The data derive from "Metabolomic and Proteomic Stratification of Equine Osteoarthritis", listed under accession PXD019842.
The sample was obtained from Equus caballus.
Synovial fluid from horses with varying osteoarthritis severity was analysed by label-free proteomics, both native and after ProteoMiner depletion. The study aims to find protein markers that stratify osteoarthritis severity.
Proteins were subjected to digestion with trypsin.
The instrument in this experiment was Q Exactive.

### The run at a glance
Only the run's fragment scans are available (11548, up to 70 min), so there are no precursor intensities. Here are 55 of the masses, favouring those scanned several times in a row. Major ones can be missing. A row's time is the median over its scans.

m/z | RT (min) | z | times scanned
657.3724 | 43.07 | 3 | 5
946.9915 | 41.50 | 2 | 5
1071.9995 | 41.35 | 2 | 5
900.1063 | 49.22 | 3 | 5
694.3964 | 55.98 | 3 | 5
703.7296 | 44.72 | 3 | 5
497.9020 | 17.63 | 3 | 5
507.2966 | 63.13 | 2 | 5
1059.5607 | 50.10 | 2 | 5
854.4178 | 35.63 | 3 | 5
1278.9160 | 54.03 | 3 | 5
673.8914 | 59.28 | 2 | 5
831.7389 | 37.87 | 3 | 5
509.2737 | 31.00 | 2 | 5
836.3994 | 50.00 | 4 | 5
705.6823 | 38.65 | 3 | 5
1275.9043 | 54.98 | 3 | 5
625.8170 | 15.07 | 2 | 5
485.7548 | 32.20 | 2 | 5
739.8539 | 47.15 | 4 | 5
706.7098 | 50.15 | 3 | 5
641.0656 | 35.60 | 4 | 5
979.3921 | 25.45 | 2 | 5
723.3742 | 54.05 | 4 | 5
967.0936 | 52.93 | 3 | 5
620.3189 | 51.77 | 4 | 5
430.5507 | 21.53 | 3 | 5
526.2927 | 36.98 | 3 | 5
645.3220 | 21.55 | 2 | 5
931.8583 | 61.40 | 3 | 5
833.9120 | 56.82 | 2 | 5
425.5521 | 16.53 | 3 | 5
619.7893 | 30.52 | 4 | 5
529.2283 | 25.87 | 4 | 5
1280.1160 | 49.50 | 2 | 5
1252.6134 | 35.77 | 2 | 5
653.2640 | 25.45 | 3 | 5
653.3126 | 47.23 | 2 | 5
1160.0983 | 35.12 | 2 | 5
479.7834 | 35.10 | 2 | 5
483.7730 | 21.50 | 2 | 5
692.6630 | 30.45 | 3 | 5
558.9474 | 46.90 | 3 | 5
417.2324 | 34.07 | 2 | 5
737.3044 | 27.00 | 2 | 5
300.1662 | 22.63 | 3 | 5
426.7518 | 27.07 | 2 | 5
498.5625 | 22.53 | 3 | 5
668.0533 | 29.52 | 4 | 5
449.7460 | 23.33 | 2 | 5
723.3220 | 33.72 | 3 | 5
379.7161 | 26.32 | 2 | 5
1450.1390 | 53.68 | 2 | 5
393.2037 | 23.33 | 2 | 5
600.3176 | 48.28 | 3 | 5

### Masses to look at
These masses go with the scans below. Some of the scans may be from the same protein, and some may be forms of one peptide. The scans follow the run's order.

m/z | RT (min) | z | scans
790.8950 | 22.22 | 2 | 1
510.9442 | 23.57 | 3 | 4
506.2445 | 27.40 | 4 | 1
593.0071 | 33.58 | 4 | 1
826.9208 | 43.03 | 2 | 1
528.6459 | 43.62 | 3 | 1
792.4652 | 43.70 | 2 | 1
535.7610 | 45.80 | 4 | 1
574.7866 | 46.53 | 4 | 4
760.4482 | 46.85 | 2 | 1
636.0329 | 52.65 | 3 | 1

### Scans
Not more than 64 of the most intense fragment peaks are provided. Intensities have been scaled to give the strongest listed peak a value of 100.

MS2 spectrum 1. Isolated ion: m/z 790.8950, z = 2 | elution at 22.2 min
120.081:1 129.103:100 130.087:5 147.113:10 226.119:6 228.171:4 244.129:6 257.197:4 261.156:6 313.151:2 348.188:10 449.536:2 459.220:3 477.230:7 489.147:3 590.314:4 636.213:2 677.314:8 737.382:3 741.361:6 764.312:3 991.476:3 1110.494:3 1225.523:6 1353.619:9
Possible identities:
#1 VKKDDEEFIESNK: firm, 99%
From: Ceruloplasmin (CP, F6PQ46)
Interpreted peaks: 120.081 [F immonium]; 129.103 [y1-18]; 130.087 [y1-17]; 147.113 [y1]; 228.171 [b2]; 244.129 [y2-17]; 257.197 [int. KK]; 261.156 [y2]; 348.188 [y3]; 459.220 [y4-18]; 477.230 [y4]; 489.147 [int. DDEE]; 590.314 [y5]; 677.314 [y11^2+]; 737.382 [y6]; 741.361 [y12^2+]; 991.476 [b8]; 1110.494 [y9]; 1225.523 [y10]; 1353.619 [y11]

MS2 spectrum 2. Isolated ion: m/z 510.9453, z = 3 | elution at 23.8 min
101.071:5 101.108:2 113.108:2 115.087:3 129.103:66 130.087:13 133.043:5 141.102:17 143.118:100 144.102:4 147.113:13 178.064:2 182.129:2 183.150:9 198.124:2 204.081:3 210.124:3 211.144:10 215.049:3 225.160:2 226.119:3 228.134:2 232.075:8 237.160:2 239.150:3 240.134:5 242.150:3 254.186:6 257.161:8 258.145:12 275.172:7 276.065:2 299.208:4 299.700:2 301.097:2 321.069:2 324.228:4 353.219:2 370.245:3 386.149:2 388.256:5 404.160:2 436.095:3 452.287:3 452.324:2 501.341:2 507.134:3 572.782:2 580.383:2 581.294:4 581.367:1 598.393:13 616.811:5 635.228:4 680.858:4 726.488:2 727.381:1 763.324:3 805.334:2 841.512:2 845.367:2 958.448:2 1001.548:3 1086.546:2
Possible identities:
#1 [Carbamidomethyl]-LKAC[Carbamidomethyl]C[Carbamidomethyl]DKPLLQK: good, 90%
From: Albumin (ALB, P35747)
Interpreted peaks: 101.071 [Q immonium]; 101.108 [K immonium]; 129.103 [y1-18]; 130.087 [y1-17]; 133.043 [C(cam) immonium]; 141.102 [b2-18^2+]; 143.118 [a1]; 147.113 [y1]; 183.150 [int. PL-28]; 204.081 [int. AC[Carbamidomethyl]-28]; 211.144 [int. PL]; 232.075 [int. AC[Carbamidomethyl]]; 242.150 [int. LQ]; 257.161 [y2-18]; 258.145 [y2-17]; 275.172 [y2]; 276.065 [int. C[Carbamidomethyl]D]; 299.208 [b2]; 299.700 [y5^2+]; 321.069 [int. C[Carbamidomethyl]C[Carbamidomethyl]]; 324.228 [int. PLL]; 353.219 [b3-17]; 370.245 [b3]; 388.256 [y3]; 404.160 [int. C[Carbamidomethyl]DK]; 436.095 [int. C[Carbamidomethyl]C[Carbamidomethyl]D]; 452.287 [int. PLLQ]; 452.324 [int. KPLL]; 501.341 [y4]; 507.134 [int. AC[Carbamidomethyl]C[Carbamidomethyl]D]; 572.782 [y9-17^2+]; 581.294 [y9^2+]; 581.367 [y5-17]; 598.393 [y5]; 616.811 [y10^2+]; 680.858 [y11^2+]; 726.488 [y6]; 805.334 [b6]; 841.512 [y7]; 1001.548 [y8]

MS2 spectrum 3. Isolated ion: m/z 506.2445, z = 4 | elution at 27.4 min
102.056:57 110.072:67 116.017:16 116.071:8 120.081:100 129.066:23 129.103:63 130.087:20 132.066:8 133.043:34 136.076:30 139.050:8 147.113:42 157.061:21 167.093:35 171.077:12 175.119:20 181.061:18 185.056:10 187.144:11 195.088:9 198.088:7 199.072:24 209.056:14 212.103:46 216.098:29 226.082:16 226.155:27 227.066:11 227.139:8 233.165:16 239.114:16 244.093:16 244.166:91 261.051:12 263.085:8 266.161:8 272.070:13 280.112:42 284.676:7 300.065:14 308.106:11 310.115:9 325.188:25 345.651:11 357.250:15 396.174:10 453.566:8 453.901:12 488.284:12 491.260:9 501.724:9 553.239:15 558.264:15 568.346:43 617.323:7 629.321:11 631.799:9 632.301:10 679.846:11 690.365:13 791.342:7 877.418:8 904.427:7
Possible identities:
#1 NEC[Carbamidomethyl]FLTHKDDH[Carbamidomethyl]PNLPK: speculative, 25%
#2 NEC[Carbamidomethyl]FLTH[Carbamidomethyl]KDDHPNLPK: speculative, 25%
#3 NEC[Carbamidomethyl]FLTHK[Carbamidomethyl]DDHPNLPK: speculative, 10%
#4 NEC[Carbamidomethyl]FLTHKDD[Carbamidomethyl]HPNLPK: speculative, 5%
Positional isomers that this scan does not fully resolve.
From: Albumin (ALB, P35747), if the peptide is right
Interpreted peaks under the best match: 102.056 [E immonium]; 110.072 [H immonium]; 120.081 [F immonium]; 129.103 [y1-18]; 130.087 [y1-17]; 133.043 [C(cam) immonium]; 147.113 [y1]; 216.098 [a2]; 226.082 [b2-18]; 226.155 [y2-18]; 227.066 [b2-17]; 227.139 [y2-17]; 244.093 [b2]; 244.166 [y2]; 284.676 [y5^2+]; 325.188 [int. PNL]; 357.250 [y3]; 453.566 [y11^3+]; 453.901 [y11^3+ isotope]; 491.260 [y12^3+]; 553.239 [int. KDDH[Carbamidomethyl]]; 568.346 [y5]; 629.321 [y10^2+]; 679.846 [y11^2+]

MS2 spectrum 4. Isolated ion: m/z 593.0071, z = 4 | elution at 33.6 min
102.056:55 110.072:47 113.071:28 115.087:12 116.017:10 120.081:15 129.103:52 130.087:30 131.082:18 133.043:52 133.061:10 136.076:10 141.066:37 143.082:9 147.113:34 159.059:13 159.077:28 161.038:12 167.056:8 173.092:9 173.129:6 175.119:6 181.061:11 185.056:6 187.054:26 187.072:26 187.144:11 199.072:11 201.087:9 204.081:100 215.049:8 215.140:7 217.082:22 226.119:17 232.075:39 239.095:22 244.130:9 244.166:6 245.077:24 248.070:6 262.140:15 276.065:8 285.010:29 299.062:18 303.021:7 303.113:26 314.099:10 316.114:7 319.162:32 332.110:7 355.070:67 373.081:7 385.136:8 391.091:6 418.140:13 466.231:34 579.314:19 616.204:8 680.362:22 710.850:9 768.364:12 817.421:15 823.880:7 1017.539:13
Possible identities:
#1 C[Carbamidomethyl]AADESAEN[Deamidated]C[Carbamidomethyl]DKSLHTLFGDK: firm, 98%
From: Albumin (ALB, P35747)
Interpreted peaks: 102.056 [E immonium]; 110.072 [H immonium]; 115.087 [int. AA-28]; 120.081 [F immonium]; 129.103 [y1-18]; 130.087 [y1-17]; 131.082 [int. SA-28]; 133.043 [a1]; 141.066 [int. SA-18]; 143.082 [int. AA]; 147.113 [y1]; 159.077 [int. SA]; 173.092 [int. AE-28]; 187.072 [int. AD]; 187.144 [int. TL-28]; 199.072 [int. ES-18]; 201.087 [int. AE]; 204.081 [a2]; 215.140 [int. TL]; 217.082 [int. ES]; 232.075 [b2]; 244.130 [y2-18]; 245.077 [int. DE]; 248.070 [int. N[Deamidated]C[Carbamidomethyl]-28]; 262.140 [y2]; 276.065 [int. N[Deamidated]C[Carbamidomethyl]]; 303.113 [b3]; 314.099 [int. DES-18]; 316.114 [int. ADE]; 319.162 [y3]; 332.110 [int. DES]; 391.091 [int. N[Deamidated]C[Carbamidomethyl]D]; 418.140 [b4]; 466.231 [y4]; 579.314 [y5]; 616.204 [b6-18]; 680.362 [y6]; 710.850 [y12^2+]; 768.364 [y13^2+]; 817.421 [y7]; 823.880 [y14-18^2+]; 1017.539 [y9]

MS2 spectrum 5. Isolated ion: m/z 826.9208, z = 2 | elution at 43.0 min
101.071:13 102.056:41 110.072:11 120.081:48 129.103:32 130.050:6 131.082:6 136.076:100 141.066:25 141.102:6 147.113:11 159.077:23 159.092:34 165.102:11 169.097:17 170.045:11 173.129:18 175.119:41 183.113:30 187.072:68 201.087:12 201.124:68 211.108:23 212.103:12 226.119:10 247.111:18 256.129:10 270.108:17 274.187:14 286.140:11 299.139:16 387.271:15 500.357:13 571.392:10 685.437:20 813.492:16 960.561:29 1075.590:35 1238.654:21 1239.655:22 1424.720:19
Possible identities:
#1 EVGEYDFQNALIVR: firm, 99%
From: Albumin (ALB, P35747)
Interpreted peaks: 101.071 [Q immonium]; 102.056 [a1]; 120.081 [F immonium]; 136.076 [Y immonium]; 159.077 [int. GE-28]; 175.119 [y1]; 187.072 [int. GE]; 201.124 [a2]; 211.108 [b2-18]; 274.187 [y2]; 286.140 [b3]; 387.271 [y3]; 500.357 [y4]; 571.392 [y5]; 685.437 [y6]; 813.492 [y7]; 960.561 [y8]; 1075.590 [y9]; 1238.654 [y10]; 1239.655 [y10 isotope]; 1424.720 [y12]

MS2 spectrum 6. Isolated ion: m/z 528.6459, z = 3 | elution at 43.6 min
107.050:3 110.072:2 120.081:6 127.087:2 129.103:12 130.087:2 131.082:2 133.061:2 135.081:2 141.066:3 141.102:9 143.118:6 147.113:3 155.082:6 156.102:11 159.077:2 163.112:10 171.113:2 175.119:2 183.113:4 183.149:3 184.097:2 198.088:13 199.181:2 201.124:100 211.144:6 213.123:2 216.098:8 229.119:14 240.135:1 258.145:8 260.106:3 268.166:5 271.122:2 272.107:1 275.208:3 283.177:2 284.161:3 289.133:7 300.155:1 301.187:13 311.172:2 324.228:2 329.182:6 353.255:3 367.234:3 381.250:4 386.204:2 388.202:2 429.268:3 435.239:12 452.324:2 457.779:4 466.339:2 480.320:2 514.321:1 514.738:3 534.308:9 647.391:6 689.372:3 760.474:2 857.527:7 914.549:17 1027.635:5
Possible identities:
#1 DIASGLIGPLIVC[Carbamidomethyl]KK: firm, 99%
From: Ceruloplasmin (CP, F6PQ46)
Interpreted peaks: 127.087 [int. GP-28]; 129.103 [y1-18]; 130.087 [y1-17]; 131.082 [int. AS-28]; 141.066 [int. AS-18]; 143.118 [int. GL-28]; 147.113 [y1]; 155.082 [int. GP]; 159.077 [int. AS]; 171.113 [int. GL]; 183.149 [int. PL-28]; 198.088 [int. ASG-18]; 201.124 [a2]; 211.144 [int. PL]; 216.098 [int. ASG]; 229.119 [b2]; 240.135 [int. SGL-18]; 258.145 [int. SGL]; 260.106 [int. VC[Carbamidomethyl]]; 268.166 [int. IGP]; 275.208 [y2]; 289.133 [int. C[Carbamidomethyl]K]; 300.155 [b3]; 324.228 [int. PLI]; 329.182 [int. IASG]; 381.250 [int. LIGP]; 388.202 [int. VC[Carbamidomethyl]K]; 429.268 [y7^2+]; 435.239 [y3]; 457.779 [y8^2+]; 514.321 [y9^2+]; 534.308 [y4]; 647.391 [y5]; 760.474 [y6]; 857.527 [y7]; 914.549 [y8]; 1027.635 [y9]

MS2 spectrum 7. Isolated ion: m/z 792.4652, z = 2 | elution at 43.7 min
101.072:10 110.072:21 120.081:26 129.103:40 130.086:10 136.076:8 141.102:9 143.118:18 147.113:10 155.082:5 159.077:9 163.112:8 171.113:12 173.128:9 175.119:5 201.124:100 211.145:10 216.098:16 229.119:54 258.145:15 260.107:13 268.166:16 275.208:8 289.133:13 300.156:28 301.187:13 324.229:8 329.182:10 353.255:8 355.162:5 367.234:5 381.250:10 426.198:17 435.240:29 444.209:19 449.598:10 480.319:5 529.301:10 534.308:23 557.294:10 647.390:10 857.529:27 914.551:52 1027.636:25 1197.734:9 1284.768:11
Same neutral mass as scan 6, at another charge and at about the same time. Recurring here: scan 6's y1, y2, y3, y4, y5, y7, y8 and y9.
Possible identities:
#1 DIASGLIGPLIVC[Carbamidomethyl]KK: firm, 99%
From: Ceruloplasmin (CP, F6PQ46)
Interpreted peaks: 129.103 [y1-18]; 130.086 [y1-17]; 143.118 [int. GL-28]; 147.113 [y1]; 155.082 [int. GP]; 159.077 [int. AS]; 171.113 [int. GL]; 201.124 [a2]; 211.145 [int. PL]; 216.098 [int. ASG]; 229.119 [b2]; 258.145 [int. SGL]; 260.107 [int. VC[Carbamidomethyl]]; 268.166 [int. IGP]; 275.208 [y2]; 289.133 [int. C[Carbamidomethyl]K]; 300.156 [b3]; 324.229 [int. PLI]; 329.182 [int. IASG]; 381.250 [int. LIGP]; 426.198 [b5-18]; 435.240 [y3]; 444.209 [b5]; 529.301 [a6]; 534.308 [y4]; 557.294 [b6]; 647.390 [y5]; 857.529 [y7]; 914.551 [y8]; 1027.636 [y9]; 1197.734 [y11]; 1284.768 [y12]

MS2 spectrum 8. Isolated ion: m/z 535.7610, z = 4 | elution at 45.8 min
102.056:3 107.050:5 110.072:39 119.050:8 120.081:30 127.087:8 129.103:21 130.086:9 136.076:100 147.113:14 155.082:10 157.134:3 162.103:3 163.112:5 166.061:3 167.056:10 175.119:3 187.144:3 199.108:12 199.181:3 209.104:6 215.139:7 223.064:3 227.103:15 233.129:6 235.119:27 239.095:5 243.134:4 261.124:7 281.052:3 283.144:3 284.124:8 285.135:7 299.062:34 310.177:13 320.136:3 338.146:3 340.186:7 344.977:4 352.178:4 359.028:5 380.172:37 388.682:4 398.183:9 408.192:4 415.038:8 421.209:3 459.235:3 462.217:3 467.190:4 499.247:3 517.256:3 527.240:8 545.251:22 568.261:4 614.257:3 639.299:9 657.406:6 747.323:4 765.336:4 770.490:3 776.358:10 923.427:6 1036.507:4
Possible identities:
#1 HPYFYGPELLFHAEEYK: firm, 99%
From: Albumin (ALB, P35747)
Interpreted peaks: 102.056 [E immonium]; 110.072 [H immonium]; 120.081 [F immonium]; 127.087 [int. GP-28]; 129.103 [y1-18]; 130.086 [y1-17]; 136.076 [Y immonium]; 147.113 [y1]; 155.082 [int. GP]; 199.108 [int. PE-28]; 209.104 [int. HA]; 215.139 [int. EL-28]; 227.103 [int. PE]; 233.129 [int. PY-28]; 235.119 [b2]; 243.134 [int. EL]; 261.124 [int. PY]; 284.124 [int. GPE]; 285.135 [int. FH]; 310.177 [y2]; 320.136 [int. HAE-18]; 338.146 [int. HAE]; 340.186 [int. PEL]; 380.172 [b3-18]; 388.682 [y6^2+]; 398.183 [b3]; 408.192 [int. PYF]; 421.209 [y3-18]; 459.235 [y11^3+]; 462.217 [y7^2+]; 467.190 [int. HAEE]; 517.256 [a4]; 527.240 [b4-18]; 545.251 [b4]; 568.261 [y4]; 639.299 [y5]; 747.323 [b6-18]; 765.336 [b6]; 776.358 [y6]; 923.427 [y7]; 1036.507 [y8]

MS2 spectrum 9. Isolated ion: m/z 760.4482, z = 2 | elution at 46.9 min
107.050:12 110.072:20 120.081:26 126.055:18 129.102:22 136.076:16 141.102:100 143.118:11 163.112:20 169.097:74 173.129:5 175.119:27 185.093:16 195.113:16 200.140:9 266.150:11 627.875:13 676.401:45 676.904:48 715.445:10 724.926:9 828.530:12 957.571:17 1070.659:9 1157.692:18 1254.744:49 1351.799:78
Possible identities:
#1 APPPSIELTNLLVR: firm, 99%
From: Fibronectin (FN1, Q28377)
Interpreted peaks: 141.102 [a2]; 169.097 [b2]; 175.119 [y1]; 185.093 [int. PS]; 195.113 [int. PP]; 266.150 [b3]; 627.875 [y11^2+]; 676.401 [y12^2+]; 676.904 [y12^2+ isotope]; 715.445 [y6]; 724.926 [y13^2+]; 828.530 [y7]; 957.571 [y8]; 1070.659 [y9]; 1157.692 [y10]; 1254.744 [y11]; 1351.799 [y12]

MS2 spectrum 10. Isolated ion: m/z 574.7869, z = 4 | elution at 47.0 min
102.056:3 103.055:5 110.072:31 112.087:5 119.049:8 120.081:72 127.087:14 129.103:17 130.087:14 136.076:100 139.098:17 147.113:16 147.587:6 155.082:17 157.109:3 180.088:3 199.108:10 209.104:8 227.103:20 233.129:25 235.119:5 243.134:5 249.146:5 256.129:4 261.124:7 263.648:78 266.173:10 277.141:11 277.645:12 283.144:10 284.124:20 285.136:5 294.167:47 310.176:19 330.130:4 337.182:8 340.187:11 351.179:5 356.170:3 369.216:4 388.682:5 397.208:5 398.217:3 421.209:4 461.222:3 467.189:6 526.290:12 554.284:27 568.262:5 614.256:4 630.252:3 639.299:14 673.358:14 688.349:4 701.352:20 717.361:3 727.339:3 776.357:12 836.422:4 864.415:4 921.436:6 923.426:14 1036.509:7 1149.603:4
Compared with scan 8, the neutral mass is about 156.10 Da heavier. Shared peaks include scan 8's y1, y2, y4, y5, y6, y6^2+, y7 and y8. Moved by the same mass: that scan's b3 to 554.284 (b4 here), b4 to 701.352 (b5 here), b6 to 921.436 (b7 here).
Possible identities:
#1 RHPYFYGPELLFHAEEYK: firm, 99%
From: Albumin (ALB, P35747)
Interpreted peaks: 102.056 [E immonium]; 110.072 [H immonium]; 112.087 [R-17 immonium]; 120.081 [F immonium]; 127.087 [int. GP-28]; 129.103 [y1-18]; 130.087 [y1-17]; 136.076 [Y immonium]; 147.113 [y1]; 147.587 [b2^2+]; 155.082 [int. GP]; 199.108 [int. PE-28]; 209.104 [int. HA]; 227.103 [int. PE]; 233.129 [int. PY-28]; 235.119 [int. HP]; 243.134 [int. EL]; 261.124 [int. PY]; 266.173 [a2]; 277.141 [b2-17]; 277.645 [b4^2+]; 284.124 [int. GPE]; 285.136 [int. FH]; 294.167 [b2]; 310.176 [y2]; 330.130 [int. AEE]; 340.187 [int. PEL]; 351.179 [b5^2+]; 356.170 [int. FHA]; 388.682 [y6^2+]; 397.208 [int. GPEL]; 398.217 [int. LFH]; 421.209 [y3-18]; 461.222 [b7^2+]; 467.189 [int. HAEE]; 526.290 [a4]; 554.284 [b4]; 568.262 [y4]; 639.299 [y5]; 673.358 [a5]; 688.349 [y11^2+]; 701.352 [b5]; 776.357 [y6]; 836.422 [a6]; 864.415 [b6]; 921.436 [b7]; 923.426 [y7]; 1036.509 [y8]; 1149.603 [y9]

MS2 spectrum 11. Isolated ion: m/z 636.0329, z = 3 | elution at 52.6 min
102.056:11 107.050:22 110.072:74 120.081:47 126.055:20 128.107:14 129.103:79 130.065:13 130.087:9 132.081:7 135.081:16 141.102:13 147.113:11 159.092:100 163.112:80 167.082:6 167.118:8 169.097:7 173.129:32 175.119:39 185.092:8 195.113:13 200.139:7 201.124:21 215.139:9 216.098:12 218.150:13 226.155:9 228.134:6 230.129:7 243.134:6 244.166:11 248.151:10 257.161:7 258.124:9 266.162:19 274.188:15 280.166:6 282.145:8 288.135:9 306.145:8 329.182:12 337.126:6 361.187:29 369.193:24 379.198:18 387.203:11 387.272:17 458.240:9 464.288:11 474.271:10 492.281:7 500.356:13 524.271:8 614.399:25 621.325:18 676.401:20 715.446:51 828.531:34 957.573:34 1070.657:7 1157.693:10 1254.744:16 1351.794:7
Against scan 9, this peptide measures about 386.20 Da heavier. The peaks in common include scan 9's y6, y7, y8, y9, y10, y11, y12 and y12^2+.
Possible identities:
#1 VTWAPPPSIELTNLLVR: firm, 99%
From: Fibronectin (FN1, Q28377)
Interpreted peaks: 102.056 [E immonium]; 141.102 [int. AP-28]; 159.092 [W immonium]; 167.082 [int. PS-18]; 167.118 [int. PP-28]; 169.097 [int. AP]; 173.129 [a2]; 175.119 [y1]; 185.092 [int. PS]; 195.113 [int. PP]; 200.139 [int. NL-28]; 201.124 [b2]; 215.139 [int. LT]; 216.098 [int. TN]; 228.134 [int. NL]; 230.129 [int. WA-28]; 243.134 [int. IE]; 257.161 [y2-17]; 258.124 [int. WA]; 274.188 [y2]; 282.145 [int. PPS]; 288.135 [int. TW]; 329.182 [int. LTN]; 369.193 [b3-18]; 379.198 [int. PPPS]; 387.203 [b3]; 387.272 [y3]; 458.240 [b4]; 492.281 [int. PPPSI]; 500.356 [y4]; 524.271 [int. PPSIE]; 614.399 [y5]; 621.325 [int. PPPSIE]; 676.401 [y12^2+]; 715.446 [y6]; 828.531 [y7]; 957.573 [y8]; 1070.657 [y9]; 1157.693 [y10]; 1254.744 [y11]; 1351.794 [y12]

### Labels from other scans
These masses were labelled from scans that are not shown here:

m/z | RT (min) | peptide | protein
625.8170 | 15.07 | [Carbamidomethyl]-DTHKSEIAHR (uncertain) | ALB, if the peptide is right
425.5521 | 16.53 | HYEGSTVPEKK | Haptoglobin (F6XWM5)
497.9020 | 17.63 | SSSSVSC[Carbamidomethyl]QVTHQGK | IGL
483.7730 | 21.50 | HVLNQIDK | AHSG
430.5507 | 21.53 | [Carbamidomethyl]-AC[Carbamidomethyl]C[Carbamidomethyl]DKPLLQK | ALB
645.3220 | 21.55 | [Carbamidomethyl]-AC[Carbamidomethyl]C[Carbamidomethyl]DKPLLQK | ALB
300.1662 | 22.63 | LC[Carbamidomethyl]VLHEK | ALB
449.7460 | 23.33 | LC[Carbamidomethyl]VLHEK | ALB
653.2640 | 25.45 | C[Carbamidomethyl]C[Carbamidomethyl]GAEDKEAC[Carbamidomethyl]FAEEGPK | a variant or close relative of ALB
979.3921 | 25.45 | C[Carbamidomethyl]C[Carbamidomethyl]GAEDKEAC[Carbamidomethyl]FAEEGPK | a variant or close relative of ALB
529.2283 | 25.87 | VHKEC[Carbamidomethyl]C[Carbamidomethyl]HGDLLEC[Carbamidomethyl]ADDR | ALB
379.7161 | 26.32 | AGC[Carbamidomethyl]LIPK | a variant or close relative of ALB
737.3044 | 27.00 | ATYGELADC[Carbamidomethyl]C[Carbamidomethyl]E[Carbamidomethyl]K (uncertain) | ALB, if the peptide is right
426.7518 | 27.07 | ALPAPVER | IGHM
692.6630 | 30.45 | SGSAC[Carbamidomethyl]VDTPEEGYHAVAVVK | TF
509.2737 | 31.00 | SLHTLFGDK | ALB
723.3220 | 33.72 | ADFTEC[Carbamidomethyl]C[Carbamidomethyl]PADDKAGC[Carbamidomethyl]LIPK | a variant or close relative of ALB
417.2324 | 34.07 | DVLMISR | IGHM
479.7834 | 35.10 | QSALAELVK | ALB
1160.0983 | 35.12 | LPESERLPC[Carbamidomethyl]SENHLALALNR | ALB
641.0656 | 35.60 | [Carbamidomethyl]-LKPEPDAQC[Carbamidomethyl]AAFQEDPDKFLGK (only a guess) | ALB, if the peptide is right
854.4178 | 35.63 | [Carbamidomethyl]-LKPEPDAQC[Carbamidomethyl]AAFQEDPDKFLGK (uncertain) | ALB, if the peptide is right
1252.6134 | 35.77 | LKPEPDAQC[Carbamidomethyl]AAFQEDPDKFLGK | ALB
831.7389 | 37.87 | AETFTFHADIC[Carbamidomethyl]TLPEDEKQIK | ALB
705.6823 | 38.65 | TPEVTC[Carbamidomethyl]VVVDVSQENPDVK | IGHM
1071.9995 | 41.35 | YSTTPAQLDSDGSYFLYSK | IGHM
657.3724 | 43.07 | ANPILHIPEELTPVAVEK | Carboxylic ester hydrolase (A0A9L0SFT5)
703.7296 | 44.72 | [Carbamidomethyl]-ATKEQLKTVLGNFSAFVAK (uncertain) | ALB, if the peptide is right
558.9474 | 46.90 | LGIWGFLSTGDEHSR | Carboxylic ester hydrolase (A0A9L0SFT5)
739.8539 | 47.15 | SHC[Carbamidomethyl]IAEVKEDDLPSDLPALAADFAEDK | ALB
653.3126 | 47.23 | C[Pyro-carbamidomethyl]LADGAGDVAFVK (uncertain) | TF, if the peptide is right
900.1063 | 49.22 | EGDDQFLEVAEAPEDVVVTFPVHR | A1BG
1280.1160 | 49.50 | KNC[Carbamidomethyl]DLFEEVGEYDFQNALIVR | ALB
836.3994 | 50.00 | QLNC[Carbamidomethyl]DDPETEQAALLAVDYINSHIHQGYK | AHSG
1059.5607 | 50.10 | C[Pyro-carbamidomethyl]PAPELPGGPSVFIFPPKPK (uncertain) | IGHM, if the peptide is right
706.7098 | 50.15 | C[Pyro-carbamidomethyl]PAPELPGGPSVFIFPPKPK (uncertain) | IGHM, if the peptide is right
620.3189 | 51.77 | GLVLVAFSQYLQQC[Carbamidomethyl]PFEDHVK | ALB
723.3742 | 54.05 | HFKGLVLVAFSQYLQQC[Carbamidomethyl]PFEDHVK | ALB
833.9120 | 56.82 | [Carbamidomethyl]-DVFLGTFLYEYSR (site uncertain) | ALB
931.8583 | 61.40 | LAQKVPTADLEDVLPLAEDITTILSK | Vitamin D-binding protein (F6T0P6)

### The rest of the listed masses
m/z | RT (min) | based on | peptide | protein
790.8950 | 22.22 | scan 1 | VKKDDEEFIESNK | Ceruloplasmin (F6PQ46)
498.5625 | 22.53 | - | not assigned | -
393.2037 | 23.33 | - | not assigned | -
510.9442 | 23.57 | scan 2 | [Carbamidomethyl]-LKAC[Carbamidomethyl]C[Carbamidomethyl]DKPLLQK | ALB
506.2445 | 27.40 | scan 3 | NEC[Carbamidomethyl]FLTHKDDH[Carbamidomethyl]PNLPK (only a guess) | ALB, if the peptide is right
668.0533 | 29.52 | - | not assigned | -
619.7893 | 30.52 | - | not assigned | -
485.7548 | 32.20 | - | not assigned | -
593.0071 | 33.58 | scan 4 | C[Carbamidomethyl]AADESAEN[Deamidated]C[Carbamidomethyl]DKSLHTLFGDK | ALB
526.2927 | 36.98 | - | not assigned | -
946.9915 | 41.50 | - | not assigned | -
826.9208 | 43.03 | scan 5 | EVGEYDFQNALIVR | ALB
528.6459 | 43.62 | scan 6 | DIASGLIGPLIVC[Carbamidomethyl]KK | Ceruloplasmin (F6PQ46)
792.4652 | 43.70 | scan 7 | DIASGLIGPLIVC[Carbamidomethyl]KK | Ceruloplasmin (F6PQ46)
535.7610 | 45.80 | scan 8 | HPYFYGPELLFHAEEYK | ALB
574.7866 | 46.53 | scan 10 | RHPYFYGPELLFHAEEYK | ALB
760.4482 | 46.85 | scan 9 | APPPSIELTNLLVR | FN1
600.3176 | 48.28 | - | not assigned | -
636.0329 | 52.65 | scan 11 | VTWAPPPSIELTNLLVR | FN1
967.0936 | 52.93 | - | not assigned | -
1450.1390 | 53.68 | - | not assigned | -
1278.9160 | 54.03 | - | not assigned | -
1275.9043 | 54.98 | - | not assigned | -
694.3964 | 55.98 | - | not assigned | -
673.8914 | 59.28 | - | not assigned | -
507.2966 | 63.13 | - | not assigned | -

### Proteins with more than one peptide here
- Scans 1, 6 and 7: 2 peptides of Ceruloplasmin (CP, F6PQ46). These scans cover residues 187-201 and 943-955 of its 1066 residues.
- Scans 2, 4, 5, 8 and 10: 5 peptides of Albumin (ALB, P35747). These scans cover residues 77-97, 168-185, 298-309 and 420-433 of its 607 residues. Scan 3 may belong here too.
- Scans 9 and 11: 2 peptides of Fibronectin (FN1, Q28377). These scans cover residues 1376-1392 of its 2477 residues.